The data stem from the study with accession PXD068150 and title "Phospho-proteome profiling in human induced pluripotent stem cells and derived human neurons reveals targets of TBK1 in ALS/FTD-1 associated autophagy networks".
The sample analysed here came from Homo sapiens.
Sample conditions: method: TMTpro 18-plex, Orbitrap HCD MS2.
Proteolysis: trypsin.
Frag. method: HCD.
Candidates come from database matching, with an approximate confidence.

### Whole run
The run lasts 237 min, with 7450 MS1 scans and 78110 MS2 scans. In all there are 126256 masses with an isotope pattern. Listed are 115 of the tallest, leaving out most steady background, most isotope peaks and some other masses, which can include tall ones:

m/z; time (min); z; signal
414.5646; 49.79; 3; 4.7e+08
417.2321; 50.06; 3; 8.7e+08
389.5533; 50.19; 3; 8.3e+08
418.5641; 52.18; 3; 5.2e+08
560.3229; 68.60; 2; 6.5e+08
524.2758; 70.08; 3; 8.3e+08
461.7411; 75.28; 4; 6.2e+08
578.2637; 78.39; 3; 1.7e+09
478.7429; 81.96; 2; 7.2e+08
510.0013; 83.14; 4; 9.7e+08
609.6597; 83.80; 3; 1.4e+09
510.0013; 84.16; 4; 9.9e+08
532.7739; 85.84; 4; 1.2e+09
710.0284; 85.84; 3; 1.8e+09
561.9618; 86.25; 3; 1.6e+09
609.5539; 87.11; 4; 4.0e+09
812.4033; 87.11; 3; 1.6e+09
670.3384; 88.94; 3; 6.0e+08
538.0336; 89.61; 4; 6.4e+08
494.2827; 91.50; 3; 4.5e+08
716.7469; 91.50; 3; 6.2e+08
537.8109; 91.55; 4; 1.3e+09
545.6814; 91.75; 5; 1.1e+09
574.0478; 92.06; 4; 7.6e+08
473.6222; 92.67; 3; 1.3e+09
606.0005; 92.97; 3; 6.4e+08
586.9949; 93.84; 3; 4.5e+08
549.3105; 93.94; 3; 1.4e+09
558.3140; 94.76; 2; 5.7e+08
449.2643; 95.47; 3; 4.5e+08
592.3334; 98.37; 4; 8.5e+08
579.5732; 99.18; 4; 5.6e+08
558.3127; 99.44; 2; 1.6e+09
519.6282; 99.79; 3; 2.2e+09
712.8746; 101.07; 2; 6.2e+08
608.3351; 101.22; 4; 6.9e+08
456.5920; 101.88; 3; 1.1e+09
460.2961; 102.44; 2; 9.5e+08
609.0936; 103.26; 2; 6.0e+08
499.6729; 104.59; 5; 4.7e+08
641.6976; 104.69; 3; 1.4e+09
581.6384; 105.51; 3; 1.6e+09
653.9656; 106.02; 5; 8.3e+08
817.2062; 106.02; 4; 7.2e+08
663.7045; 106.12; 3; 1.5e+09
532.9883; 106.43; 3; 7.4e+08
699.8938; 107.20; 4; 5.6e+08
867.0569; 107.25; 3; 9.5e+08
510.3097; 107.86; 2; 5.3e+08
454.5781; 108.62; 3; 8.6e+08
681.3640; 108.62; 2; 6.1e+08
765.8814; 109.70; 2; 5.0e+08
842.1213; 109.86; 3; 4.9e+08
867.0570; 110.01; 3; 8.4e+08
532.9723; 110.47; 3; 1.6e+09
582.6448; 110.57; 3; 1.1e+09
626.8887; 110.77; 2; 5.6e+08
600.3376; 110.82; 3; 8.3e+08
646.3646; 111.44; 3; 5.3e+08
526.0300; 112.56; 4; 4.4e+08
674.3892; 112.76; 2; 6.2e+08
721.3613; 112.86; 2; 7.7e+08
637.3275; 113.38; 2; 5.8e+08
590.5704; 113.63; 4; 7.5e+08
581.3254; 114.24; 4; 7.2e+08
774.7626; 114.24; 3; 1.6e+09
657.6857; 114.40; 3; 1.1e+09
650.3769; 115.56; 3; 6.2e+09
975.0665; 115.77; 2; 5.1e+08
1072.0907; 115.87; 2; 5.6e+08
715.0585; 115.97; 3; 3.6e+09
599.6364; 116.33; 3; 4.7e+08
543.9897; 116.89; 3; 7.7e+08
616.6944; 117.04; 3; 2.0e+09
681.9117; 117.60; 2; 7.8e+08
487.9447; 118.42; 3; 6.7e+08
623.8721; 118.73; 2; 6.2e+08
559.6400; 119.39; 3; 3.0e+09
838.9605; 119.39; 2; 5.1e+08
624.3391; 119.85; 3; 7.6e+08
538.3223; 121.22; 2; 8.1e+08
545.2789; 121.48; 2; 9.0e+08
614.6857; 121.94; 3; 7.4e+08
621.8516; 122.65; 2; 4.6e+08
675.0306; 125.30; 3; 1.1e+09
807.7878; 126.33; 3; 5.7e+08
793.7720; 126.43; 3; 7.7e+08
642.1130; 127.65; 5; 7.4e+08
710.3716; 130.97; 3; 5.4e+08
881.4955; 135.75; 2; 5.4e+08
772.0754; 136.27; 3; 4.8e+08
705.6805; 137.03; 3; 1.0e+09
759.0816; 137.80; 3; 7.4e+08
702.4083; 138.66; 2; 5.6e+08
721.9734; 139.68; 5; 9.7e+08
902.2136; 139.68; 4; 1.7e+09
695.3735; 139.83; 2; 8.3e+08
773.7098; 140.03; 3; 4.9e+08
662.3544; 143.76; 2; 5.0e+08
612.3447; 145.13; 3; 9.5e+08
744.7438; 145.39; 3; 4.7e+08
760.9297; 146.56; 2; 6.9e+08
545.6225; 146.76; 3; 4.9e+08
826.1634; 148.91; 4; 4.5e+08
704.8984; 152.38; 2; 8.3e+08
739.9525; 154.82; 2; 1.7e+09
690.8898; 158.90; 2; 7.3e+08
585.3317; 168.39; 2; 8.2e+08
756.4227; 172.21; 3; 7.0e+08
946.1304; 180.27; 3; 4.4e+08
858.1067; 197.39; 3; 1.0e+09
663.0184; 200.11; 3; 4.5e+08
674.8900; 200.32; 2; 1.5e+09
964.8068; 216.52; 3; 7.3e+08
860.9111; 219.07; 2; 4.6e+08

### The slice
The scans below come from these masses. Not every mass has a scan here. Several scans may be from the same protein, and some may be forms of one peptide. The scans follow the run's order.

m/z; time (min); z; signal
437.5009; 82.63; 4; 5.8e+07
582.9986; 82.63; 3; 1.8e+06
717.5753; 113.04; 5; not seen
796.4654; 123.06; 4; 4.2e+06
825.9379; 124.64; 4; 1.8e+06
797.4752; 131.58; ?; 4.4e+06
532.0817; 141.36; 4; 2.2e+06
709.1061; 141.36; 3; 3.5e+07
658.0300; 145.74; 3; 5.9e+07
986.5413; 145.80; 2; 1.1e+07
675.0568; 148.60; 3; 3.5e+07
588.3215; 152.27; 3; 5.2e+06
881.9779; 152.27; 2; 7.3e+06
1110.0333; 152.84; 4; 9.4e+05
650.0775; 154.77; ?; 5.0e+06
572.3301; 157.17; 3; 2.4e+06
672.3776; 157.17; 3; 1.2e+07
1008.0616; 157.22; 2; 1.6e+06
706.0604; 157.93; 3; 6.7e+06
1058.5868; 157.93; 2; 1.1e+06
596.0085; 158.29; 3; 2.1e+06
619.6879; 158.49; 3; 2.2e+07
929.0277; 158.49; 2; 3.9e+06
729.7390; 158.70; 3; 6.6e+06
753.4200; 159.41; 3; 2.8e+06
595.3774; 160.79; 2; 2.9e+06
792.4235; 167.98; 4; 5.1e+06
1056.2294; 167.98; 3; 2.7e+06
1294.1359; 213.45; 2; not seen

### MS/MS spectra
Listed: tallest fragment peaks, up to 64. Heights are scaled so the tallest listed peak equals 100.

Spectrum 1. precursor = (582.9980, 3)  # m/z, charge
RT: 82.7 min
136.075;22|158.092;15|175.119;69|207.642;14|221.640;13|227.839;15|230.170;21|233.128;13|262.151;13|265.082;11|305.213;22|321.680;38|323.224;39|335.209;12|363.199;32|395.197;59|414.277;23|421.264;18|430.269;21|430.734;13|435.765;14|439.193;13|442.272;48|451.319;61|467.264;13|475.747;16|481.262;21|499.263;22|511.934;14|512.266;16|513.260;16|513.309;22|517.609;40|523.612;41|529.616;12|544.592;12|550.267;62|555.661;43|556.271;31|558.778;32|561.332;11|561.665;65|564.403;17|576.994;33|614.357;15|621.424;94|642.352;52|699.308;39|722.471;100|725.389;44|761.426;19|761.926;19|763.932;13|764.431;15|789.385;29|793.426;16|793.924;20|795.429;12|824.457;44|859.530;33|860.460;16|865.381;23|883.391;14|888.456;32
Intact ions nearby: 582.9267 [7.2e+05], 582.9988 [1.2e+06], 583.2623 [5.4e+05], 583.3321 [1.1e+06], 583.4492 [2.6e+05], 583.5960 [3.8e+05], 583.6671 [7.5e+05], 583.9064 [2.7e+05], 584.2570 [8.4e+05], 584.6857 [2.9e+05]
Putative peptide: [+304.2071]-HAEM[+15.9949]VHTGLK[+304.2071] (prob. 0.99)
Peaks accounted for: 451.319 -> y1+ | 564.403 -> y2+ | 621.424 -> y3+ | 722.471 -> y4+ | 859.530 -> y5+ | 430.269 -> y5++ | 442.272 -> b1+ | 221.640 -> b1++ | 513.309 -> b2+ | 642.352 -> b3+ | 321.680 -> b3++ | 789.385 -> b4+ | 395.197 -> b4++ | 888.456 -> b5+ | 513.260 -> b6++ | 421.264 -> y5-H2O++ | 725.389 -> b4-CH4SO+ | 824.457 -> b5-CH4SO+ | 414.277 -> a1+ | 614.357 -> a3+ | 860.460 -> a5+ | 561.665 -> p-CH4SO+++ | 576.994 -> p-H2O+++ | 305.213 -> tag ion

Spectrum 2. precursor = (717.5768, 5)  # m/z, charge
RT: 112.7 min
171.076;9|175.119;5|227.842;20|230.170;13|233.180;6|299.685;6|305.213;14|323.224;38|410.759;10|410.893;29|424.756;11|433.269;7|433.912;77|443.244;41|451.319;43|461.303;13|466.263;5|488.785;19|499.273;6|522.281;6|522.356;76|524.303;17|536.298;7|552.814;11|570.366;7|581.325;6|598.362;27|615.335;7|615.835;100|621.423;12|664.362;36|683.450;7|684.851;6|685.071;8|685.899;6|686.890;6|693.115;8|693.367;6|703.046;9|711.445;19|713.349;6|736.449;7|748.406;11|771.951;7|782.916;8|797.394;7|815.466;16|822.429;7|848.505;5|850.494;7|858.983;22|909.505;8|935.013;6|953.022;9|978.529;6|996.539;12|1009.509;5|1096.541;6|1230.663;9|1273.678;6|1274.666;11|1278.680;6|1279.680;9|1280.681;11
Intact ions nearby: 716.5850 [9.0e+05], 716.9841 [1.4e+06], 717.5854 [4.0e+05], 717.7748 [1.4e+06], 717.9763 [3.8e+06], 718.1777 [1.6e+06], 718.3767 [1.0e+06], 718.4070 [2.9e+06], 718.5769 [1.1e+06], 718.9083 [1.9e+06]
Putative peptide: none found

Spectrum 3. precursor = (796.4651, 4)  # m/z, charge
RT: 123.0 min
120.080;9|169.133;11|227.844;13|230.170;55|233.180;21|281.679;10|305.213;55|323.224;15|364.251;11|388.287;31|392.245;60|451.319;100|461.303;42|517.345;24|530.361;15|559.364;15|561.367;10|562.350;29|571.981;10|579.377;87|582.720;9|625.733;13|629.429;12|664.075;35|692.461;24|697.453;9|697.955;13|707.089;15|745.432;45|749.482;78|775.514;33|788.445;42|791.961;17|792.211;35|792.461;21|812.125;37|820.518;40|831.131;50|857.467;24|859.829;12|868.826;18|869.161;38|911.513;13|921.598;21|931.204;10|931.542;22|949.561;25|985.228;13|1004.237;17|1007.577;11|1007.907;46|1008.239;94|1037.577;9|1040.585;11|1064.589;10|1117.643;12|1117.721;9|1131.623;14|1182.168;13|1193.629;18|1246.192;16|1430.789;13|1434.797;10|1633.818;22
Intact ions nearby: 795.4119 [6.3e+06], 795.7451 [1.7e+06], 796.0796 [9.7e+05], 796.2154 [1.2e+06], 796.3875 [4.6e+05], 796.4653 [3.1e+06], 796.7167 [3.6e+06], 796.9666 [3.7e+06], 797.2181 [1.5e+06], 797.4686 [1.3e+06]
Putative peptide: [+304.2071]-SPK[+304.2071]PVK[+304.2071]PVEDEDEAGLQK[+304.2071] (prob. 0.99)
Peaks accounted for: 451.319 -> y1+ | 579.377 -> y2+ | 692.461 -> y3+ | 749.482 -> y4+ | 820.518 -> y5+ | 949.561 -> y6+ | 1064.589 -> y7+ | 1193.629 -> y8+ | 1633.818 -> y12+ | 1131.623 -> y15++ | 931.204 -> y17+++ | 392.245 -> b1+ | 921.598 -> b3+ | 461.303 -> b3++ | 1117.721 -> b5+ | 559.364 -> b5++ | 775.514 -> b6++ | 517.345 -> b6+++ | 582.720 -> b8+++ | 625.733 -> b9+++ | 664.075 -> b10+++ | 707.089 -> b11+++ | 1117.643 -> b12++ | 745.432 -> b12+++ | 1182.168 -> b13++ | 788.445 -> b13+++ | 812.125 -> b14+++ | 1246.192 -> b15++ | 831.131 -> b15+++ | 868.826 -> b16+++ | 911.513 -> b17+++ | 561.367 -> y2-H2O+ | 562.350 -> y2-NH3+ | 281.679 -> y2-NH3++ | 931.542 -> y6-H2O+ | 364.251 -> a1+ | 791.961 -> p-H2O++++ | 792.211 -> p-NH3++++ | 530.361 -> PK[+304.2071] internal | 629.429 -> K[+304.2071]PV internal | 305.213 -> tag ion | 792.461 -> p-NH3++++ isotope | 869.161 -> b16+++ isotope

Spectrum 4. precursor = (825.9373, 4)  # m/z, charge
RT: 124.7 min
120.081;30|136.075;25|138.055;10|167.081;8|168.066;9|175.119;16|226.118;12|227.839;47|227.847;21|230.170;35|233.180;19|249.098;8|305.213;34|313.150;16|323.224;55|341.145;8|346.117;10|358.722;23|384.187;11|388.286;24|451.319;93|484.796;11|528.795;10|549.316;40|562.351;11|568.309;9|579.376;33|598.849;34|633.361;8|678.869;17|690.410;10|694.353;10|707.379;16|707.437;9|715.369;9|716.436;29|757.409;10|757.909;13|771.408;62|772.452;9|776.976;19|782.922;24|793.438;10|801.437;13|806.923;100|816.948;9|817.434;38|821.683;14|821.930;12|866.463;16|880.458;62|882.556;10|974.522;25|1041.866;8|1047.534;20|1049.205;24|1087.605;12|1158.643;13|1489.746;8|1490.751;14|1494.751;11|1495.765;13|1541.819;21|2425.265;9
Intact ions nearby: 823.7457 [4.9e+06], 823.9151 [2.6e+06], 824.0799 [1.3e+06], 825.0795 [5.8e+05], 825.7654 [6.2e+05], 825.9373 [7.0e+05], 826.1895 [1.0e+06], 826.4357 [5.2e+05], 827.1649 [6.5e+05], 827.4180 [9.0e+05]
Putative peptide: [+304.2071]-K[+304.2071]AC[+57.0215]EVC[+57.0215]GQAFPSQAALEEHQK[+304.2071] (prob. 0.99)
Peaks accounted for: 451.319 -> y1+ | 579.376 -> y2+ | 716.436 -> y3+ | 358.722 -> y3++ | 974.522 -> y5+ | 1087.605 -> y6+ | 1158.643 -> y7+ | 484.796 -> b3++ | 549.316 -> b4++ | 598.849 -> b5++ | 678.869 -> b6++ | 707.379 -> b7++ | 1541.819 -> b8+ | 771.408 -> b8++ | 806.923 -> b9++ | 880.458 -> b10++ | 562.351 -> y2-NH3+ | 821.683 -> p-NH3++++ | 313.150 -> PSQ internal | 346.117 -> C[+57.0215]GQ internal | 384.187 -> PSQA internal | 568.309 -> PSQAAL internal | 120.081 -> F immonium | 305.213 -> tag ion | 821.930 -> p-NH3++++ isotope

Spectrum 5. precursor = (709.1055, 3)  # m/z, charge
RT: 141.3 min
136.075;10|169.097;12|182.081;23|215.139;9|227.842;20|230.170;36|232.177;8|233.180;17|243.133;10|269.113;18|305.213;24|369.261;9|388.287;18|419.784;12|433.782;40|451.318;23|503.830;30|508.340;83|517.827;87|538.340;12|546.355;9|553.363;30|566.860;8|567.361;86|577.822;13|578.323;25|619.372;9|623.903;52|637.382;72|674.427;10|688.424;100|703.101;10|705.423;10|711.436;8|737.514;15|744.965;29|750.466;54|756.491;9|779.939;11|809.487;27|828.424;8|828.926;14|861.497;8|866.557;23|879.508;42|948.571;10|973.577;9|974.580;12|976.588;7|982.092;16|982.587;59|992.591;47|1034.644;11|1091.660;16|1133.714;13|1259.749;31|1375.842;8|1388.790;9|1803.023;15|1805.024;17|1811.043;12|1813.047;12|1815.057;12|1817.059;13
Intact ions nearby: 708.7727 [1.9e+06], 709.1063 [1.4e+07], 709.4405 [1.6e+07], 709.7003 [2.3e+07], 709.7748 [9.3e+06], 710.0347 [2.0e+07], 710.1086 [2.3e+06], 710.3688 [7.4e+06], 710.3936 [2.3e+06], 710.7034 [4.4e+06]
Putative peptide: [+304.2071]-K[+304.2071]EPAVLELEGK[+304.2071] (prob. 0.99)
Peaks accounted for: 451.318 -> y1+ | 508.340 -> y2+ | 637.382 -> y3+ | 750.466 -> y4+ | 879.508 -> y5+ | 992.591 -> y6+ | 1091.660 -> y7+ | 1259.749 -> y9+ | 1388.790 -> y10+ | 737.514 -> b1+ | 369.261 -> b1++ | 866.557 -> b2+ | 433.782 -> b2++ | 1034.644 -> b4+ | 517.827 -> b4++ | 1133.714 -> b5+ | 567.361 -> b5++ | 623.903 -> b6++ | 1375.842 -> b7+ | 688.424 -> b7++ | 744.965 -> b8++ | 809.487 -> b9++ | 619.372 -> y3-H2O+ | 861.497 -> y5-H2O+ | 974.580 -> y6-H2O+ | 703.101 -> p-H2O+++ | 169.097 -> PA internal | 215.139 -> LE-CO internal | 243.133 -> LE internal | 305.213 -> tag ion

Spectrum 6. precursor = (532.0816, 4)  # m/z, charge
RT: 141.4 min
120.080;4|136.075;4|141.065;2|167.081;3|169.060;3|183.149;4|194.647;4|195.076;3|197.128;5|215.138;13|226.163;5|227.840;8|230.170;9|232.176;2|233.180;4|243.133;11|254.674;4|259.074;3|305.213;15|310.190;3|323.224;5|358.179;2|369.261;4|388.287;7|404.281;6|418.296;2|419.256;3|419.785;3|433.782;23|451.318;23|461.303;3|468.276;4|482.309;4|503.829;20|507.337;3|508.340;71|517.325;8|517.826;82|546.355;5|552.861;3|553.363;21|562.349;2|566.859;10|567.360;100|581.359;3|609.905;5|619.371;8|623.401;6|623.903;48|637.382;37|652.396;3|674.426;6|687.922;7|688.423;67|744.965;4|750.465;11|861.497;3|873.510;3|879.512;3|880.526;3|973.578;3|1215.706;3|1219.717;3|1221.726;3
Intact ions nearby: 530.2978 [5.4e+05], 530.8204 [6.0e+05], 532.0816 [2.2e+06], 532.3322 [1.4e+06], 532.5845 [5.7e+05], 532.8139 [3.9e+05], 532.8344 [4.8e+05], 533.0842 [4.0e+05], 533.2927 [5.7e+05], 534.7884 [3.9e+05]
The same neutral mass as scan 5, in a different charge state and at about the same time. Shared peaks include that scan's b6++, b7++, b8++, y1+, y2+, y3+, y4+ and y5+.
Putative peptide: [+304.2071]-K[+304.2071]EPAVLELEGK[+304.2071] (prob. 0.99)
Peaks accounted for: 451.318 -> y1+ | 226.163 -> y1++ | 508.340 -> y2+ | 254.674 -> y2++ | 637.382 -> y3+ | 750.465 -> y4+ | 879.512 -> y5+ | 369.261 -> b1++ | 433.782 -> b2++ | 482.309 -> b3++ | 517.826 -> b4++ | 567.360 -> b5++ | 623.903 -> b6++ | 688.423 -> b7++ | 744.965 -> b8++ | 619.371 -> y3-H2O+ | 310.190 -> y3-H2O++ | 861.497 -> y5-H2O+ | 215.138 -> LE-CO internal | 243.133 -> LE internal | 305.213 -> tag ion

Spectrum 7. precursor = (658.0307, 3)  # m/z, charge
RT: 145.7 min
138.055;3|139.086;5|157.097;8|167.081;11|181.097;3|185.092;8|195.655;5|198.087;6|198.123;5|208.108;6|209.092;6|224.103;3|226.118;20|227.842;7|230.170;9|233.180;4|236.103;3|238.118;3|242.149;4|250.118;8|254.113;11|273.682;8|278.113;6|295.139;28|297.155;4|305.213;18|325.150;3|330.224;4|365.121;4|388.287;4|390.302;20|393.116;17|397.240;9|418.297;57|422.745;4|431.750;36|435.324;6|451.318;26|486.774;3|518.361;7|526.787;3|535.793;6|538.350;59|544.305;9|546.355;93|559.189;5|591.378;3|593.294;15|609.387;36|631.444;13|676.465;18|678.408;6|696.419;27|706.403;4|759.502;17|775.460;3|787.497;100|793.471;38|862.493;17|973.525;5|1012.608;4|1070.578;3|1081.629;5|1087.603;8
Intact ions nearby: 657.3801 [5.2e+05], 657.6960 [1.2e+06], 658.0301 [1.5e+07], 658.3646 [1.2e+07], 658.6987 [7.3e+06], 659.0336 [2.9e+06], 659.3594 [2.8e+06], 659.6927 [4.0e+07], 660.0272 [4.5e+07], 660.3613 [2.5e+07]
Putative peptide: [+304.2071]-IQLQPQS[+79.9663]PSASK[+304.2071] (prob. 0.99)
Peaks accounted for: 451.318 -> y1+ | 538.350 -> y2+ | 609.387 -> y3+ | 696.419 -> y4+ | 793.471 -> y5+ | 397.240 -> y5++ | 593.294 -> y8++ | 418.297 -> b1+ | 546.355 -> b2+ | 787.497 -> b4+ | 1012.608 -> b6+ | 591.378 -> y3-H2O+ | 678.408 -> y4-H2O+ | 775.460 -> y5-H2O+ | 862.493 -> y6-H3PO4+ | 431.750 -> y6-H3PO4++ | 1087.603 -> y8-H3PO4+ | 544.305 -> y8-H3PO4++ | 1081.629 -> b7-H3PO4+ | 390.302 -> a1+ | 518.361 -> a2+ | 631.444 -> a3+ | 759.502 -> a4+ | 157.097 -> PS-CO internal | 167.081 -> PS-H2O internal | 185.092 -> PS internal | 198.123 -> QP-CO internal | 226.118 -> QP internal | 242.149 -> QL internal | 393.116 -> PQS[+79.9663] internal | 305.213 -> tag ion

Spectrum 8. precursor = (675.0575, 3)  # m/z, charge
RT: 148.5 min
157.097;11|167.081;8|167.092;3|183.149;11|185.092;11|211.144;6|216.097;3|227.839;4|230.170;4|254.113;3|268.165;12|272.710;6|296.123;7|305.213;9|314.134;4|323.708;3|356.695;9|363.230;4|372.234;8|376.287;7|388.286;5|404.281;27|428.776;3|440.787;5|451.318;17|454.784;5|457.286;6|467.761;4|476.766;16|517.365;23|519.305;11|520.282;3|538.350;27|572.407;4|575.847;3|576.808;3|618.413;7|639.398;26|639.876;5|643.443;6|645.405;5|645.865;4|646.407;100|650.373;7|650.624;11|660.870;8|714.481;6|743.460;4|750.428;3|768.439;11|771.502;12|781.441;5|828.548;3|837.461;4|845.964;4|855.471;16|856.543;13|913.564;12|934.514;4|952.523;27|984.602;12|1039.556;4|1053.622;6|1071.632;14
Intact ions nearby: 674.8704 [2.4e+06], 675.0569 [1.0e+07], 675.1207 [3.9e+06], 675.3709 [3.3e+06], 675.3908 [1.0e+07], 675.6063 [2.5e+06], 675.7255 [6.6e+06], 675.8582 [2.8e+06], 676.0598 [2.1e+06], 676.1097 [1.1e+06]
Putative peptide: [+304.2071]-VLEPLGASPSETSK[+304.2071] (prob. 0.99)
Peaks accounted for: 451.318 -> y1+ | 538.350 -> y2+ | 639.398 -> y3+ | 768.439 -> y4+ | 855.471 -> y5+ | 952.523 -> y6+ | 476.766 -> y6++ | 1039.556 -> y7+ | 520.282 -> y7++ | 404.281 -> b1+ | 517.365 -> b2+ | 646.407 -> b3+ | 743.460 -> b4+ | 856.543 -> b5+ | 913.564 -> b6+ | 984.602 -> b7+ | 1071.632 -> b8+ | 750.428 -> y4-H2O+ | 837.461 -> y5-H2O+ | 934.514 -> y6-H2O+ | 467.761 -> y6-H2O++ | 1053.622 -> b8-H2O+ | 376.287 -> a1+ | 618.413 -> a3+ | 828.548 -> a5+ | 157.097 -> SP-CO internal | 167.081 -> SP-H2O internal | 183.149 -> PL-CO internal | 185.092 -> SP internal | 211.144 -> PL internal | 216.097 -> GAS internal | 268.165 -> PLG internal | 296.123 -> PSE-H2O internal | 314.134 -> PSE internal | 305.213 -> tag ion

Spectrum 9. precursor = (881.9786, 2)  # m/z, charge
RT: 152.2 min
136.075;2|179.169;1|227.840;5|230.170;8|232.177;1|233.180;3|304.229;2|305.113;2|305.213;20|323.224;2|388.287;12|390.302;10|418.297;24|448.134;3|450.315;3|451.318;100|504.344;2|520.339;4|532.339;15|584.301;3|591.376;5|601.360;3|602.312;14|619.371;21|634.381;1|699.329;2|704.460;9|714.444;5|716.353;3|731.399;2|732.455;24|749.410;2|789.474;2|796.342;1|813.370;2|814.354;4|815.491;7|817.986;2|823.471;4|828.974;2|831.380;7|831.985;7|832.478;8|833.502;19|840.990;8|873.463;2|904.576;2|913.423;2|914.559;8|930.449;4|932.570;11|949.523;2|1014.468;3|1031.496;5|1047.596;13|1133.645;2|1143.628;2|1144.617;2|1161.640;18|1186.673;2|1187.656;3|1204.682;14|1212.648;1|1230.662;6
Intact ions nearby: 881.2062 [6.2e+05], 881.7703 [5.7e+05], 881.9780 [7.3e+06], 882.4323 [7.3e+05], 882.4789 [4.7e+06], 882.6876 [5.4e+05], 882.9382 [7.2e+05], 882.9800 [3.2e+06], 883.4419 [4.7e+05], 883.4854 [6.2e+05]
Putative peptide: [+304.2071]-INSITVDNC[+47.9847]K[+304.2071] (prob. 0.90)
Peaks accounted for: 451.318 -> y1+ | 602.312 -> y2+ | 716.353 -> y3+ | 831.380 -> y4+ | 930.449 -> y5+ | 1031.496 -> y6+ | 418.297 -> b1+ | 532.339 -> b2+ | 619.371 -> b3+ | 732.455 -> b4+ | 833.502 -> b5+ | 932.570 -> b6+ | 1047.596 -> b7+ | 1161.640 -> b8+ | 584.301 -> y2-H2O+ | 699.329 -> y3-NH3+ | 813.370 -> y4-H2O+ | 814.354 -> y4-NH3+ | 913.423 -> y5-NH3+ | 1014.468 -> y6-NH3+ | 601.360 -> b3-H2O+ | 714.444 -> b4-H2O+ | 815.491 -> b5-H2O+ | 914.559 -> b6-H2O+ | 1143.628 -> b8-H2O+ | 1144.617 -> b8-NH3+ | 390.302 -> a1+ | 504.344 -> a2+ | 591.376 -> a3+ | 704.460 -> a4+ | 904.576 -> a6+ | 1133.645 -> a8+ | 873.463 -> p-NH3++ | 305.213 -> tag ion

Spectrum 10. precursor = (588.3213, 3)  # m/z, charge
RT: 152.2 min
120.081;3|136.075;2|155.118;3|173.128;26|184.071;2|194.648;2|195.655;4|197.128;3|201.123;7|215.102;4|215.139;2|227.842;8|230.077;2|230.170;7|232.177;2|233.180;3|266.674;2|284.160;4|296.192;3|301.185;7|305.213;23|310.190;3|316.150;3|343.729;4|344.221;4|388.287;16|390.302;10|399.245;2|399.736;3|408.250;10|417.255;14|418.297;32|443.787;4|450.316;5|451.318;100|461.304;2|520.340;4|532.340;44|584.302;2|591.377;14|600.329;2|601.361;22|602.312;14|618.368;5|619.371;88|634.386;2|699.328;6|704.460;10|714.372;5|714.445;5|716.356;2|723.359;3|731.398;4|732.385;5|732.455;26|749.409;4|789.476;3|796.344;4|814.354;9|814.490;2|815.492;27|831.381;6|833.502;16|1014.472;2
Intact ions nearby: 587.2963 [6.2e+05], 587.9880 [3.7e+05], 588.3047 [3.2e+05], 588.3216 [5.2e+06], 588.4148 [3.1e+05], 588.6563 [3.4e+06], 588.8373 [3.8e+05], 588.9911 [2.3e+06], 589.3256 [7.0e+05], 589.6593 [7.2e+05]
The same neutral mass as scan 9, at another charge and at about the same time. Recurring here: scan 9's b2+, b3+, b4+, b5+, y1+, y2+, y3+ and y4+.
Putative peptide: [+304.2071]-INSITVDNC[+47.9847]K[+304.2071] (prob. 0.90)
Peaks accounted for: 451.318 -> y1+ | 602.312 -> y2+ | 716.356 -> y3+ | 831.381 -> y4+ | 418.297 -> b1+ | 532.340 -> b2+ | 619.371 -> b3+ | 732.455 -> b4+ | 833.502 -> b5+ | 584.302 -> y2-H2O+ | 699.328 -> y3-NH3+ | 814.354 -> y4-NH3+ | 1014.472 -> y6-NH3+ | 601.361 -> b3-H2O+ | 714.445 -> b4-H2O+ | 815.492 -> b5-H2O+ | 390.302 -> a1+ | 591.377 -> a3+ | 704.460 -> a4+ | 173.128 -> SI-CO internal | 197.128 -> IT-H2O internal | 201.123 -> SI internal | 215.102 -> VD internal | 215.139 -> IT internal | 230.077 -> DN internal | 316.150 -> TVD internal | 305.213 -> tag ion

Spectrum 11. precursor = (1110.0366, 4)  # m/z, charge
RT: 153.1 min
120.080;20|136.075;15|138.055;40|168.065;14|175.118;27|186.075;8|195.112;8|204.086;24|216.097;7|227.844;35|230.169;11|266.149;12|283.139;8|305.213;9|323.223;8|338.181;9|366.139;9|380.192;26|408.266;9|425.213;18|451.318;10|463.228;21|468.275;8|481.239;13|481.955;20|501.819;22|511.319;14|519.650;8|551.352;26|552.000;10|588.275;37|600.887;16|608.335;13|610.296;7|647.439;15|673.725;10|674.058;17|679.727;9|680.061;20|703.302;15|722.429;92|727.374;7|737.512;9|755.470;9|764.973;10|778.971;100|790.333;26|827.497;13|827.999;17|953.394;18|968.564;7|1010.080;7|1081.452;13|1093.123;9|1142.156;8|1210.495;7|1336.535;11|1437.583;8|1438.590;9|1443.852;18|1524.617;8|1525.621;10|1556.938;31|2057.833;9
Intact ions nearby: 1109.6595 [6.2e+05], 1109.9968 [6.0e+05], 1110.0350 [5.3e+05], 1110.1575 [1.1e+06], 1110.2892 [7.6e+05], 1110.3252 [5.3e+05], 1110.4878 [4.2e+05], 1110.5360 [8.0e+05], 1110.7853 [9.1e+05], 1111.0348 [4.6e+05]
Putative peptide: [+304.2071]-K[+304.2071]HQVVQDLPPANTFVGTGDTTSTGS[+79.9663]EQYSDYSYR (prob. 0.90)
Peaks accounted for: 175.118 -> y1+ | 338.181 -> y2+ | 425.213 -> y3+ | 588.275 -> y4+ | 703.302 -> y5+ | 790.333 -> y6+ | 953.394 -> y7+ | 1081.452 -> y8+ | 1210.495 -> y9+ | 737.512 -> b1+ | 501.819 -> b3++ | 551.352 -> b4++ | 600.887 -> b5++ | 1443.852 -> b7+ | 722.429 -> b7++ | 481.955 -> b7+++ | 1556.938 -> b8+ | 778.971 -> b8++ | 519.650 -> b8+++ | 827.497 -> b9++ | 552.000 -> b9+++ | 968.564 -> b12++ | 679.727 -> b13+++ | 1142.156 -> b15++ | 1336.535 -> y11-H3PO4+ | 1437.583 -> y12-H3PO4+ | 1524.617 -> y13-H3PO4+ | 1010.080 -> b13-H2O++ | 195.112 -> PP internal | 216.097 -> NT internal | 266.149 -> PPA internal | 283.139 -> PAN internal | 380.192 -> PPAN internal | 481.239 -> PPANT internal | 120.080 -> F immonium | 136.075 -> Y immonium | 305.213 -> tag ion | 680.061 -> b13+++ isotope | 827.999 -> b9++ isotope | 1438.590 -> y12-H3PO4+ isotope | 1525.621 -> y13-H3PO4+ isotope

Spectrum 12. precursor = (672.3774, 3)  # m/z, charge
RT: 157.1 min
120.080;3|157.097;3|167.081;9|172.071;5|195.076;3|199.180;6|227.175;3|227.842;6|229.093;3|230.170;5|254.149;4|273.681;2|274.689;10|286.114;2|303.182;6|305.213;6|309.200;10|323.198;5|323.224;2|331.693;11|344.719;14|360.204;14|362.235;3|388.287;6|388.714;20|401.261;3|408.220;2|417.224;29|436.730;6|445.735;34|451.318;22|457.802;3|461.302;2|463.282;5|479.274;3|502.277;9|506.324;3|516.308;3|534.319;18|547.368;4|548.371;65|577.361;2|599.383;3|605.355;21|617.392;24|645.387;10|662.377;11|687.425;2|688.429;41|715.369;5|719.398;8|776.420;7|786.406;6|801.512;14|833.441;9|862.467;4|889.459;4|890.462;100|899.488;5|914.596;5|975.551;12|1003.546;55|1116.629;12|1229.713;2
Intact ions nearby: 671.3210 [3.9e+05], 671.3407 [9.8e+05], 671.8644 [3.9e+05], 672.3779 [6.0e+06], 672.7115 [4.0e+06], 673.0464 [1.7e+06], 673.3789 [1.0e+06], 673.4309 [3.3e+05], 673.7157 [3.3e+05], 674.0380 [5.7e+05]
Putative peptide: [+304.2071]-GTAAGGGGGLILAS[+79.9663]PK[+304.2071] (prob. 0.99)
Peaks accounted for: 451.318 -> y1+ | 548.371 -> y2+ | 274.689 -> y2++ | 715.369 -> y3+ | 786.406 -> y4+ | 899.488 -> y5+ | 362.235 -> b1+ | 463.282 -> b2+ | 534.319 -> b3+ | 605.355 -> b4+ | 662.377 -> b5+ | 719.398 -> b6+ | 776.420 -> b7+ | 833.441 -> b8+ | 890.462 -> b9+ | 1003.546 -> b10+ | 1116.629 -> b11+ | 1229.713 -> b12+ | 617.392 -> y3-H3PO4+ | 309.200 -> y3-H3PO4++ | 688.429 -> y4-H3PO4+ | 344.719 -> y4-H3PO4++ | 801.512 -> y5-H3PO4+ | 401.261 -> y5-H3PO4++ | 914.596 -> y6-H3PO4+ | 457.802 -> y6-H3PO4++ | 516.308 -> b3-H2O+ | 506.324 -> a3+ | 577.361 -> a4+ | 862.467 -> a9+ | 975.551 -> a10+ | 172.071 -> GGG internal | 199.180 -> LI-CO internal | 227.175 -> LI internal | 229.093 -> GGGG internal | 305.213 -> tag ion

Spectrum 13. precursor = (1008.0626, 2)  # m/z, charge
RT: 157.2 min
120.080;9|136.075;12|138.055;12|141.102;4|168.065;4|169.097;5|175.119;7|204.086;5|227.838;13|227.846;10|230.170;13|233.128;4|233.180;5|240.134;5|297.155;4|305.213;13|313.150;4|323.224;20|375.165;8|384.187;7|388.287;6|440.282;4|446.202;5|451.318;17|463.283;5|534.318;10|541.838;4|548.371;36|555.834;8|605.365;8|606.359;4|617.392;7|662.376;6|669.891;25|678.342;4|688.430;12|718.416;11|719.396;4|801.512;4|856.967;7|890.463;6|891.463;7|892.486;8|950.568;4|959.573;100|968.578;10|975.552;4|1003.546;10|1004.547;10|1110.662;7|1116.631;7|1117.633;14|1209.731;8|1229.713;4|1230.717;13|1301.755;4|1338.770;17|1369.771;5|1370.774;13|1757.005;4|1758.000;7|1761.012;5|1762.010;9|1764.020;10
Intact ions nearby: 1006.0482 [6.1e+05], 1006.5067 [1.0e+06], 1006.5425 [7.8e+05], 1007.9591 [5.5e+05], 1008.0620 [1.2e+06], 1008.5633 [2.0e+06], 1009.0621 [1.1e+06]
Same neutral mass as scan 12, in a different charge state and at about the same time. Recurring here: that scan's b5+, b6+, b9+, b10+, b11+, b12+, y1+ and y2+.
Putative peptide: [+304.2071]-GTAAGGGGGLILAS[+79.9663]PK[+304.2071] (prob. 0.99)
Peaks accounted for: 451.318 -> y1+ | 548.371 -> y2+ | 463.283 -> b2+ | 534.318 -> b3+ | 662.376 -> b5+ | 719.396 -> b6+ | 890.463 -> b9+ | 1003.546 -> b10+ | 1116.631 -> b11+ | 1229.713 -> b12+ | 617.392 -> y3-H3PO4+ | 688.430 -> y4-H3PO4+ | 801.512 -> y5-H3PO4+ | 1369.771 -> b14-H3PO4+ | 975.552 -> a10+ | 305.213 -> tag ion | 1004.547 -> b10+ isotope

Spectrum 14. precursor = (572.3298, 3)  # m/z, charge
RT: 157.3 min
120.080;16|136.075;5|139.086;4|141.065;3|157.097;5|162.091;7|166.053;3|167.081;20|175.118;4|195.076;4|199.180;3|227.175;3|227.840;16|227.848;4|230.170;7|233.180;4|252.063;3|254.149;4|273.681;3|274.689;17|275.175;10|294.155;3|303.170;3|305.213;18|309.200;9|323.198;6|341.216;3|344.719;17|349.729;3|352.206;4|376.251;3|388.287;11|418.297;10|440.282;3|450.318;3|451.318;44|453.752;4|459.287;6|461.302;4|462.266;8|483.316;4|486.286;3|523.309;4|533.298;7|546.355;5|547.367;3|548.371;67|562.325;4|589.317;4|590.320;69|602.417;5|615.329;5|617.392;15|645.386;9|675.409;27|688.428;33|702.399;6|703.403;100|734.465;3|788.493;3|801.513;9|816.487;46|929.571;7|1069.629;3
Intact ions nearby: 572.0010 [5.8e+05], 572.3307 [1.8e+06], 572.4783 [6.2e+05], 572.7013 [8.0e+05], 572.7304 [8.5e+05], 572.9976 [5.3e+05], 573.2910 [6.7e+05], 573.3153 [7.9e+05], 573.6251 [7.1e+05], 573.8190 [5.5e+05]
Compared with scan 12, this peptide measures about 300.14 Da lighter. The two peak together, so the shorter may have broken off the longer in the ion source. The peaks in common include scan 12's y1+, y2+ and y2++. Shifted by that mass: scan 12's b8+ to 533.298 (b4+ here), b9+ to 590.320 (b5+ here), b10+ to 703.403 (b6+ here), b11+ to 816.487 (b7+ here), b12+ to 929.571 (b8+ here).
Putative peptide: [+304.2071]-GGGGGLILAS[+79.9663]PK[+304.2071] (prob. 0.99)
Peaks accounted for: 451.318 -> y1+ | 548.371 -> y2+ | 274.689 -> y2++ | 533.298 -> b4+ | 590.320 -> b5+ | 703.403 -> b6+ | 816.487 -> b7+ | 929.571 -> b8+ | 617.392 -> y3-H3PO4+ | 309.200 -> y3-H3PO4++ | 688.428 -> y4-H3PO4+ | 344.719 -> y4-H3PO4++ | 801.513 -> y5-H3PO4+ | 1069.629 -> b10-H3PO4+ | 562.325 -> a5+ | 675.409 -> a6+ | 788.493 -> a7+ | 199.180 -> LI-CO internal | 227.175 -> LI internal | 341.216 -> GGLI internal | 305.213 -> tag ion

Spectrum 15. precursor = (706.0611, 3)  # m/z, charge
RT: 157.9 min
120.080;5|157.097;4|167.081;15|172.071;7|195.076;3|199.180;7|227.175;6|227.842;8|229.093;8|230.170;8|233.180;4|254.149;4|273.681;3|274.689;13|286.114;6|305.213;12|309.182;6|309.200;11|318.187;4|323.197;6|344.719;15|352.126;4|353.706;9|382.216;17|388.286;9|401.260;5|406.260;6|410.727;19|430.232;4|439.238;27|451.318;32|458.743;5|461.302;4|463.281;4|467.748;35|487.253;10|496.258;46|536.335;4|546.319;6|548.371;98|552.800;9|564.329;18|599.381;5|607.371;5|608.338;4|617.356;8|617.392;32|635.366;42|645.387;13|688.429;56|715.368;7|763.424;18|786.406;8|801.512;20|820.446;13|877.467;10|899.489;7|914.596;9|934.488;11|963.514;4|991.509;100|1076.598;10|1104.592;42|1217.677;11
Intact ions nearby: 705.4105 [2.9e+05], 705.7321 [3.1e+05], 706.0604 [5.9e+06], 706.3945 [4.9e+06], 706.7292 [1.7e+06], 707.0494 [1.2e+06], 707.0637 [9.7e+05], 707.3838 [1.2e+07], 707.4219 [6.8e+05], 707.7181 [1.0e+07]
Compared with scan 13, the neutral mass is about 101.05 Da heavier. Shared peaks include scan 13's y1+ and y2+. Shifted by that mass: scan 13's b2+ to 564.329 (b3+ here), b3+ to 635.366 (b4+ here), b5+ to 763.424 (b6+ here), b6+ to 820.446 (b7+ here), b9+ to 991.509 (b10+ here).
Putative peptide: [+304.2071]-TGTAAGGGGGLILAS[+79.9663]PK[+304.2071] (prob. 0.99)
Peaks accounted for: 451.318 -> y1+ | 548.371 -> y2+ | 274.689 -> y2++ | 715.368 -> y3+ | 786.406 -> y4+ | 899.489 -> y5+ | 406.260 -> b1+ | 463.281 -> b2+ | 564.329 -> b3+ | 635.366 -> b4+ | 763.424 -> b6+ | 820.446 -> b7+ | 877.467 -> b8+ | 934.488 -> b9+ | 991.509 -> b10+ | 1104.592 -> b11+ | 1217.677 -> b12+ | 617.392 -> y3-H3PO4+ | 309.200 -> y3-H3PO4++ | 688.429 -> y4-H3PO4+ | 344.719 -> y4-H3PO4++ | 801.512 -> y5-H3PO4+ | 401.260 -> y5-H3PO4++ | 914.596 -> y6-H3PO4+ | 546.319 -> b3-H2O+ | 617.356 -> b4-H2O+ | 536.335 -> a3+ | 607.371 -> a4+ | 963.514 -> a10+ | 1076.598 -> a11+ | 172.071 -> GGG internal | 199.180 -> LI-CO internal | 227.175 -> LI internal | 229.093 -> GGGG internal | 352.126 -> LAS[+79.9663] internal | 305.213 -> tag ion

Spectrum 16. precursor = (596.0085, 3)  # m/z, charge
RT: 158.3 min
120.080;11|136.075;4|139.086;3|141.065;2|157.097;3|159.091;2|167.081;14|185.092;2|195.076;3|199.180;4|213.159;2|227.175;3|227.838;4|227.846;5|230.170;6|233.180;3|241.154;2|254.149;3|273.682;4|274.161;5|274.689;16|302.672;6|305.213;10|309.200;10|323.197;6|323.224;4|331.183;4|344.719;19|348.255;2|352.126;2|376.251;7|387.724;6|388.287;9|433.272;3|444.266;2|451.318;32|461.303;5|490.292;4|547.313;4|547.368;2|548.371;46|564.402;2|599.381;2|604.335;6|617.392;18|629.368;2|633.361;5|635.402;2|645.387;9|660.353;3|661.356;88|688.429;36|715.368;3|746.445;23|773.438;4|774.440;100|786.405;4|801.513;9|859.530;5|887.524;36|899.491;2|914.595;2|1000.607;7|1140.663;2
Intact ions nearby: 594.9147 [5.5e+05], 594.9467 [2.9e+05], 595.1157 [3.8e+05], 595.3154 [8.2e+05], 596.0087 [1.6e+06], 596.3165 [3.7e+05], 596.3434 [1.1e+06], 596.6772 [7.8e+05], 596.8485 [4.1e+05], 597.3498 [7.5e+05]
Against scan 14, the neutral mass is about 71.04 Da heavier. Recurring here: that scan's y1+, y2+ and y2++. Moved by the same mass: scan 14's b4+ to 604.335 (b5+ here), b5+ to 661.356 (b6+ here), b6+ to 774.440 (b7+ here), b7+ to 887.524 (b8+ here), b8+ to 1000.607 (b9+ here).
Putative peptide: [+304.2071]-AGGGGGLILAS[+79.9663]PK[+304.2071] (prob. 0.99)
Peaks accounted for: 451.318 -> y1+ | 548.371 -> y2+ | 274.689 -> y2++ | 715.368 -> y3+ | 786.405 -> y4+ | 899.491 -> y5+ | 376.251 -> b1+ | 433.272 -> b2+ | 490.292 -> b3+ | 547.313 -> b4+ | 604.335 -> b5+ | 661.356 -> b6+ | 774.440 -> b7+ | 887.524 -> b8+ | 1000.607 -> b9+ | 617.392 -> y3-H3PO4+ | 309.200 -> y3-H3PO4++ | 688.429 -> y4-H3PO4+ | 344.719 -> y4-H3PO4++ | 801.513 -> y5-H3PO4+ | 914.595 -> y6-H3PO4+ | 1140.663 -> b11-H3PO4+ | 348.255 -> a1+ | 633.361 -> a6+ | 746.445 -> a7+ | 859.530 -> a8+ | 199.180 -> LI-CO internal | 227.175 -> LI internal | 352.126 -> LAS[+79.9663] internal | 305.213 -> tag ion

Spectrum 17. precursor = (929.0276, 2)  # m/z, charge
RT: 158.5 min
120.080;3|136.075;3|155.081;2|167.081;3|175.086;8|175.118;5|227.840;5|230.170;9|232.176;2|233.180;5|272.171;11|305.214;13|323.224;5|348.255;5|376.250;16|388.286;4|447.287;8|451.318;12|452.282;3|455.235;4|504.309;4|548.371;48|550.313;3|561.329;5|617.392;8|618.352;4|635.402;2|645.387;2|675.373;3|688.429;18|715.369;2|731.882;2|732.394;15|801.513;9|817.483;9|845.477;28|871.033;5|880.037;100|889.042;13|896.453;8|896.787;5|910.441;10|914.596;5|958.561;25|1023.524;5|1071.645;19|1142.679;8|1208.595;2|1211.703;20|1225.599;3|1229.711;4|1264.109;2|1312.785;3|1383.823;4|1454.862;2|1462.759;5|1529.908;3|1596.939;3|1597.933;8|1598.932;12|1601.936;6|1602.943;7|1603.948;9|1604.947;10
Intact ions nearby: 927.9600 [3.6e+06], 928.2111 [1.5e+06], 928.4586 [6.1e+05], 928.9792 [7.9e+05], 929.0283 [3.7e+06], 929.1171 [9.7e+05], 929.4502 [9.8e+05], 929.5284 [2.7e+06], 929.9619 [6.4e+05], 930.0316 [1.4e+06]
Relative to scan 16, the neutral mass is about 71.04 Da heavier. The peaks in common include that scan's b1+, y1+, y2+ and y3+. Shifted by that mass: scan 16's b2+ to 504.309 (b3+ here), b3+ to 561.329 (b4+ here), b4+ to 618.352 (b5+ here), b5+ to 675.373 (b6+ here), b6+ to 732.394 (b7+ here).
Putative peptide: [+304.2071]-AAGGGGGLILAS[+79.9663]PK[+304.2071] (prob. 0.99)
Peaks accounted for: 451.318 -> y1+ | 548.371 -> y2+ | 715.369 -> y3+ | 376.250 -> b1+ | 447.287 -> b2+ | 504.309 -> b3+ | 561.329 -> b4+ | 618.352 -> b5+ | 675.373 -> b6+ | 732.394 -> b7+ | 845.477 -> b8+ | 958.561 -> b9+ | 1071.645 -> b10+ | 1142.679 -> b11+ | 617.392 -> y3-H3PO4+ | 688.429 -> y4-H3PO4+ | 801.513 -> y5-H3PO4+ | 914.596 -> y6-H3PO4+ | 1312.785 -> y12-H3PO4+ | 1383.823 -> y13-H3PO4+ | 1211.703 -> b12-H3PO4+ | 348.255 -> a1+ | 817.483 -> a8+ | 880.037 -> p-H3PO4++ | 305.214 -> tag ion

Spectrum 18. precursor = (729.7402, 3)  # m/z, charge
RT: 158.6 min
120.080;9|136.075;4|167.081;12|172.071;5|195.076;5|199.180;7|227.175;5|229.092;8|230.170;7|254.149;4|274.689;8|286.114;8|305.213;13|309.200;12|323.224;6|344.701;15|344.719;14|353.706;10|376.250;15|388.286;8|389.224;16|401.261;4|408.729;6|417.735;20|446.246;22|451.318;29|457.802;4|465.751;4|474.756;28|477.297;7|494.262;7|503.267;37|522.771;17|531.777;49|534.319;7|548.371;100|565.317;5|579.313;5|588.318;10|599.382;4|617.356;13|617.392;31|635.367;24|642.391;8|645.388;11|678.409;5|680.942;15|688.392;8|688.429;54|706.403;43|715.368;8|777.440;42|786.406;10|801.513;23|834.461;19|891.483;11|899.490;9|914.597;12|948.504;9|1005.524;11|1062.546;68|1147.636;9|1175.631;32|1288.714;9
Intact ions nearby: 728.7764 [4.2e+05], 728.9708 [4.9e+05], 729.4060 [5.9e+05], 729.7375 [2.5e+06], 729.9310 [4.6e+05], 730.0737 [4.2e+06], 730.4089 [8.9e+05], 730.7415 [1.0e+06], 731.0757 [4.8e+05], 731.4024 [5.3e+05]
Compared with scan 15, the neutral mass is about 71.04 Da heavier. Recurring here: that scan's y1+, y2+, y2++, y3+, y4+ and y5+. Shifted by that mass: that scan's b1+ to 477.297 (b2+ here), b2+ to 534.319 (b3+ here), b3+ to 635.367 (b4+ here), b4+ to 706.403 (b5+ here), b6+ to 834.461 (b7+ here).
Putative peptide: [+304.2071]-ATGTAAGGGGGLILAS[+79.9663]PK[+304.2071] (prob. 0.99)
Peaks accounted for: 451.318 -> y1+ | 548.371 -> y2+ | 274.689 -> y2++ | 715.368 -> y3+ | 786.406 -> y4+ | 899.490 -> y5+ | 376.250 -> b1+ | 477.297 -> b2+ | 534.319 -> b3+ | 635.367 -> b4+ | 706.403 -> b5+ | 777.440 -> b6+ | 834.461 -> b7+ | 891.483 -> b8+ | 948.504 -> b9+ | 1005.524 -> b10+ | 1062.546 -> b11+ | 1175.631 -> b12+ | 1288.714 -> b13+ | 617.392 -> y3-H3PO4+ | 309.200 -> y3-H3PO4++ | 688.429 -> y4-H3PO4+ | 344.719 -> y4-H3PO4++ | 801.513 -> y5-H3PO4+ | 401.261 -> y5-H3PO4++ | 914.597 -> y6-H3PO4+ | 457.802 -> y6-H3PO4++ | 617.356 -> b4-H2O+ | 688.392 -> b5-H2O+ | 678.409 -> a5+ | 1147.636 -> a12+ | 172.071 -> GGG internal | 199.180 -> LI-CO internal | 227.175 -> LI internal | 229.092 -> GGGG internal | 305.213 -> tag ion

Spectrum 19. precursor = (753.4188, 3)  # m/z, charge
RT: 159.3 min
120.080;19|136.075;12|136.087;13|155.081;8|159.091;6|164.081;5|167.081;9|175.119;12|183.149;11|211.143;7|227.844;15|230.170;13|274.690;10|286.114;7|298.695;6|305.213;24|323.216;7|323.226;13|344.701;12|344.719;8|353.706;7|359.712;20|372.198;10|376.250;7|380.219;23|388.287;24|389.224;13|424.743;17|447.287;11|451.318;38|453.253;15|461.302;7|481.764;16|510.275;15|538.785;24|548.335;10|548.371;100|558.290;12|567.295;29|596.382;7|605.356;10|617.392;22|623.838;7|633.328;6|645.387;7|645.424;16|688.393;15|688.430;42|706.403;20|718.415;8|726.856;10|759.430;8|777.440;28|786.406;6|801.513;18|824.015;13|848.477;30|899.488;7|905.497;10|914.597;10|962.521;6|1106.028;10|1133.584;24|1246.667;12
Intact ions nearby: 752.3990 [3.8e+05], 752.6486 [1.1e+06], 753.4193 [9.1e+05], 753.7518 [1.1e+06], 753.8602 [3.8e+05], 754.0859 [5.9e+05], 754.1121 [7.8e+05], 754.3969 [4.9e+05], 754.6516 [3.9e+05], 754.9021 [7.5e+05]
Relative to scan 18, this peptide measures about 71.04 Da heavier. The peaks in common include that scan's b1+, y1+, y2+, y2++, y4+ and y5+. Shifted by that mass: that scan's b2+ to 548.335 (b3+ here), b3+ to 605.356 (b4+ here), b4+ to 706.403 (b5+ here), b5+ to 777.440 (b6+ here), b6+ to 848.477 (b7+ here).
Putative peptide: [+304.2071]-AATGTAAGGGGGLILAS[+79.9663]PK[+304.2071] (prob. 0.99)
Peaks accounted for: 451.318 -> y1+ | 548.371 -> y2+ | 274.690 -> y2++ | 786.406 -> y4+ | 899.488 -> y5+ | 376.250 -> b1+ | 447.287 -> b2+ | 548.335 -> b3+ | 605.356 -> b4+ | 706.403 -> b5+ | 777.440 -> b6+ | 848.477 -> b7+ | 905.497 -> b8+ | 962.521 -> b9+ | 1133.584 -> b12+ | 1246.667 -> b13+ | 617.392 -> y3-H3PO4+ | 688.430 -> y4-H3PO4+ | 344.719 -> y4-H3PO4++ | 801.513 -> y5-H3PO4+ | 914.597 -> y6-H3PO4+ | 688.393 -> b5-H2O+ | 759.430 -> b6-H2O+ | 305.213 -> tag ion

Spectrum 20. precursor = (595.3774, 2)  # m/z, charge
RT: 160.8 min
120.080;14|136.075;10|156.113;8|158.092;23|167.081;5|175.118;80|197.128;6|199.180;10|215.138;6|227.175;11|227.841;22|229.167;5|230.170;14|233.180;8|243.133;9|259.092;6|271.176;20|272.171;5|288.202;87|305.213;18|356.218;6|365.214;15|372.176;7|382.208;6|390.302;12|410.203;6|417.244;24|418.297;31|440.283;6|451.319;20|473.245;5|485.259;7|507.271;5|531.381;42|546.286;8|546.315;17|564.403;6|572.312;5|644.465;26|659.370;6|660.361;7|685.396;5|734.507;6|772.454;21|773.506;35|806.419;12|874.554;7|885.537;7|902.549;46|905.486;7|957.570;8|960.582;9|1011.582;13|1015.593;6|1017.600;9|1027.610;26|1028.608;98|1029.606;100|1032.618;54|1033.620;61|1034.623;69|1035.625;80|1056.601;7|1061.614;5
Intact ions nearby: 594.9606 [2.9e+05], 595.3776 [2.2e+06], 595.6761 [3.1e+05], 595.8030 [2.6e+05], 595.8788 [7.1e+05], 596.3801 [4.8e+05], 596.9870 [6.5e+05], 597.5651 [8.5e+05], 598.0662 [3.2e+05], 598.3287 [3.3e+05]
Putative peptide: [+304.2071]-LILEELR (prob. 0.45); else [+304.2071]-LLLEEIR (prob. 0.25); else [+304.2071]-LLLEELR (prob. 0.25); else [+304.2071]-ILIEELR (prob. 0.05)
Fragments explained for the first candidate: 175.118 -> y1+ | 288.202 -> y2+ | 417.244 -> y3+ | 546.286 -> y4+ | 659.370 -> y5+ | 772.454 -> y6+ | 418.297 -> b1+ | 531.381 -> b2+ | 644.465 -> b3+ | 773.506 -> b4+ | 902.549 -> b5+ | 158.092 -> y1-NH3+ | 271.176 -> y2-NH3+ | 390.302 -> a1+ | 874.554 -> a5+ | 356.218 -> ILE internal | 372.176 -> LEE internal | 485.259 -> ILEE internal | 305.213 -> tag ion

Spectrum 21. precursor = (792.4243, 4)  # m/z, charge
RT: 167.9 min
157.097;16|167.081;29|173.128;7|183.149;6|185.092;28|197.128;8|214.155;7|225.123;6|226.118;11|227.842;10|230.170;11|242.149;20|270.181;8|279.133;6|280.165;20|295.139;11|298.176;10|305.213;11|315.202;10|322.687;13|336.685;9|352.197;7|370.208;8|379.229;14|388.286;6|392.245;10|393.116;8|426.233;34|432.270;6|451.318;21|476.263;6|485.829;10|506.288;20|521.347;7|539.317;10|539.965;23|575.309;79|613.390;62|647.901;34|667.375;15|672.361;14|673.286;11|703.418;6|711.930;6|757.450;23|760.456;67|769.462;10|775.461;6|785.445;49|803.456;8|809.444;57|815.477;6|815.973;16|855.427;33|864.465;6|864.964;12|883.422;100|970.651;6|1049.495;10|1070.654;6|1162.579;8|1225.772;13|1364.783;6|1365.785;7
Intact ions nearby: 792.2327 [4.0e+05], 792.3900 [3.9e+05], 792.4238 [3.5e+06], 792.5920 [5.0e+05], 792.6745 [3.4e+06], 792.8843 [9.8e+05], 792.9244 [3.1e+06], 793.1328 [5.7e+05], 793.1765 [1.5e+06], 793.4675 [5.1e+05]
Putative peptide: [+304.2071]-SNS[+79.9663]PLPSIQLQPQS[+79.9663]PSASK[+304.2071]K[+304.2071] (prob. 0.99)
Peaks accounted for: 451.318 -> y1+ | 970.651 -> y3+ | 485.829 -> y3++ | 521.347 -> y4++ | 1225.772 -> y6+ | 613.390 -> y6++ | 809.444 -> y9++ | 539.965 -> y9+++ | 392.245 -> b1+ | 506.288 -> b2+ | 673.286 -> b3+ | 883.422 -> b5+ | 647.901 -> y7-H3PO4++ | 711.930 -> y8-H3PO4++ | 760.456 -> y9-H3PO4++ | 864.465 -> y10-H2O++ | 864.964 -> y10-NH3++ | 575.309 -> b3-H3PO4+ | 672.361 -> b4-H3PO4+ | 785.445 -> b5-H3PO4+ | 1049.495 -> b7-H2O+ | 1162.579 -> b8-H2O+ | 855.427 -> a5+ | 157.097 -> PS-CO internal | 167.081 -> PS-H2O internal | 185.092 -> PS internal | 214.155 -> IQ-CO internal | 226.118 -> QP internal | 242.149 -> IQ internal | 280.165 -> LPS-H2O internal | 298.176 -> LPS internal | 370.208 -> QLQ internal | 393.116 -> PQS[+79.9663] internal | 426.233 -> PSIQ internal | 539.317 -> PSIQL internal | 667.375 -> PSIQLQ internal | 775.461 -> PSASK[+304.2071] internal | 305.213 -> tag ion

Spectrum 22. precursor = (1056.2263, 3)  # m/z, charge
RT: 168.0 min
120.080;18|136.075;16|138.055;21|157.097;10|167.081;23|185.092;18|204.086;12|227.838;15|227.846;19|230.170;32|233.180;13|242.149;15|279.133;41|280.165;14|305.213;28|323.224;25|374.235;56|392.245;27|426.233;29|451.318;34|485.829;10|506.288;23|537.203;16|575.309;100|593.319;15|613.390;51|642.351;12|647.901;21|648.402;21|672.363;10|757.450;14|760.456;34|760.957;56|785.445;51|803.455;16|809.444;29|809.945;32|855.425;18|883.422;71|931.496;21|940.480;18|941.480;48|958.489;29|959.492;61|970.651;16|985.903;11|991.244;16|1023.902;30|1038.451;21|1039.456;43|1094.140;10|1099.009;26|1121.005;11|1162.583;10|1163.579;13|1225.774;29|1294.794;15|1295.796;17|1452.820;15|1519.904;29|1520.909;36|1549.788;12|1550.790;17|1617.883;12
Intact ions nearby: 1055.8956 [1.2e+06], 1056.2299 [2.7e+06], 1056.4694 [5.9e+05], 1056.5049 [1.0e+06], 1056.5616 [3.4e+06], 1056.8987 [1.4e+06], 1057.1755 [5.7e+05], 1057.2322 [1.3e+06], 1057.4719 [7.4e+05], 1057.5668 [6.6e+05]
The same neutral mass as scan 21, at another charge and at about the same time. Shared peaks include scan 21's b2+, b5+, y1+, y3+, y3++, y6+, y6++ and y9++.
Putative peptide: [+304.2071]-SNS[+79.9663]PLPSIQLQPQS[+79.9663]PSASK[+304.2071]K[+304.2071] (prob. 0.98)
Peaks accounted for: 451.318 -> y1+ | 970.651 -> y3+ | 485.829 -> y3++ | 1225.774 -> y6+ | 613.390 -> y6++ | 1617.883 -> y9+ | 809.444 -> y9++ | 392.245 -> b1+ | 506.288 -> b2+ | 883.422 -> b5+ | 1549.788 -> b11+ | 1294.794 -> y7-H3PO4+ | 647.901 -> y7-H3PO4++ | 1519.904 -> y9-H3PO4+ | 760.456 -> y9-H3PO4++ | 575.309 -> b3-H3PO4+ | 672.363 -> b4-H3PO4+ | 785.445 -> b5-H3PO4+ | 1162.583 -> b8-H2O+ | 855.425 -> a5+ | 426.233 -> PSIQ internal | 305.213 -> tag ion | 648.402 -> y7-H3PO4++ isotope | 760.957 -> y9-H3PO4++ isotope | 809.945 -> y9++ isotope | 1163.579 -> b8-H2O+ isotope | 1295.796 -> y7-H3PO4+ isotope | 1520.909 -> y9-H3PO4+ isotope | 1550.790 -> b11+ isotope

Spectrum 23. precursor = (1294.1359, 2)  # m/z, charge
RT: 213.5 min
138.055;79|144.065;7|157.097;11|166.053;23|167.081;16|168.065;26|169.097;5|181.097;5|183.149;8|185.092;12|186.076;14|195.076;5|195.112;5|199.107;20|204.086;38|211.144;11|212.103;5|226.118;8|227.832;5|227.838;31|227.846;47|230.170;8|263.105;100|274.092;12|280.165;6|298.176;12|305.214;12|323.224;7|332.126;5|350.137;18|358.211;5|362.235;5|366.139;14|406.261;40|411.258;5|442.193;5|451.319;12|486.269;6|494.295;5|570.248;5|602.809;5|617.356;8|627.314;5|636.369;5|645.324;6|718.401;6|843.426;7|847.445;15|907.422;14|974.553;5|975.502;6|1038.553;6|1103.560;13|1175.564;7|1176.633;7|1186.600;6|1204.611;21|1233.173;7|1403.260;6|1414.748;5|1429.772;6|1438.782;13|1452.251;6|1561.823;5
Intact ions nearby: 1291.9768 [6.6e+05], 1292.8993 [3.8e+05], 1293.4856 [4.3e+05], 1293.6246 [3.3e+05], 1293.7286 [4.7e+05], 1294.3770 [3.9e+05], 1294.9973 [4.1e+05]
Putative peptide: no peptide assigned

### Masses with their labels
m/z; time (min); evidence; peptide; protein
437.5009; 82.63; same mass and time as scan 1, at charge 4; [+304.2071]-HAEM[+15.9949]VHTGLK[+304.2071]; CAP1
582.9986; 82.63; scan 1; [+304.2071]-HAEM[+15.9949]VHTGLK[+304.2071]; CAP1
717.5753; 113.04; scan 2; unknown; -
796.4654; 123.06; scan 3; [+304.2071]-SPK[+304.2071]PVK[+304.2071]PVEDEDEAGLQK[+304.2071]; PCDH1
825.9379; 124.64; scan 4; [+304.2071]-K[+304.2071]AC[+57.0215]EVC[+57.0215]GQAFPSQAALEEHQK[+304.2071]; SALL2
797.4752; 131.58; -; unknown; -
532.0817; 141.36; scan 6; [+304.2071]-K[+304.2071]EPAVLELEGK[+304.2071]; CAP1
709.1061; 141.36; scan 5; [+304.2071]-K[+304.2071]EPAVLELEGK[+304.2071]; CAP1
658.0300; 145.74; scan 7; [+304.2071]-IQLQPQS[+79.9663]PSASK[+304.2071]; PCDH1
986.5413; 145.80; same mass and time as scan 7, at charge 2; [+304.2071]-IQLQPQS[+79.9663]PSASK[+304.2071]; PCDH1
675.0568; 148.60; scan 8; [+304.2071]-VLEPLGASPSETSK[+304.2071]; SALL2
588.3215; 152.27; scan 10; [+304.2071]-INSITVDNC[+47.9847]K[+304.2071]; CAP1
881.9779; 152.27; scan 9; [+304.2071]-INSITVDNC[+47.9847]K[+304.2071]; CAP1
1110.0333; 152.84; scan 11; [+304.2071]-K[+304.2071]HQVVQDLPPANTFVGTGDTTSTGS[+79.9663]EQYSDYSYR; PCDH1
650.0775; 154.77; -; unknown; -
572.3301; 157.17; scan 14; [+304.2071]-GGGGGLILAS[+79.9663]PK[+304.2071]; SALL2
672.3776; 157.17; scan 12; [+304.2071]-GTAAGGGGGLILAS[+79.9663]PK[+304.2071]; SALL2
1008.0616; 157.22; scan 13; [+304.2071]-GTAAGGGGGLILAS[+79.9663]PK[+304.2071]; SALL2
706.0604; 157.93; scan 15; [+304.2071]-TGTAAGGGGGLILAS[+79.9663]PK[+304.2071]; SALL2
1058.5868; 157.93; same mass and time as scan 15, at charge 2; [+304.2071]-TGTAAGGGGGLILAS[+79.9663]PK[+304.2071]; SALL2
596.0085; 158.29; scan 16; [+304.2071]-AGGGGGLILAS[+79.9663]PK[+304.2071]; SALL2
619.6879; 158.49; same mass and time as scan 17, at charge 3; [+304.2071]-AAGGGGGLILAS[+79.9663]PK[+304.2071]; SALL2
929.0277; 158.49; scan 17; [+304.2071]-AAGGGGGLILAS[+79.9663]PK[+304.2071]; SALL2
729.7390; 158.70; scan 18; [+304.2071]-ATGTAAGGGGGLILAS[+79.9663]PK[+304.2071]; SALL2
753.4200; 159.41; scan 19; [+304.2071]-AATGTAAGGGGGLILAS[+79.9663]PK[+304.2071]; SALL2
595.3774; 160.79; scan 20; [+304.2071]-LILEELR (I or L uncertain); SALL2 (or a close relative)
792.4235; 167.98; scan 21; [+304.2071]-SNS[+79.9663]PLPSIQLQPQS[+79.9663]PSASK[+304.2071]K[+304.2071]; PCDH1
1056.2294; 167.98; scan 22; [+304.2071]-SNS[+79.9663]PLPSIQLQPQS[+79.9663]PSASK[+304.2071]K[+304.2071]; PCDH1
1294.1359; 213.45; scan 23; unknown; -

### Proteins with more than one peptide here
- Scans 1, 5, 6, 9 and 10: 3 peptides of Adenylyl cyclase-associated protein 1 (CAP1, Q01518). These scans cover residues 72-81, 317-327 and 367-376 of its 475 residues.
- Scans 3, 7, 11, 21 and 22: 4 peptides of Protocadherin-1 (PCDH1, Q08174). These scans cover residues 918-935 and 971-1023 of its 1060 residues.
- Scans 4, 8, 12, 13, 14, 15, 16, 17, 18, 19 and 20: 10 peptides of Sal-like protein 2 (SALL2, Q9Y467). These scans cover residues 128-146, 181-187, 578-591 and 911-931 of its 1007 residues. 1 of the peptides could also come from a close relative.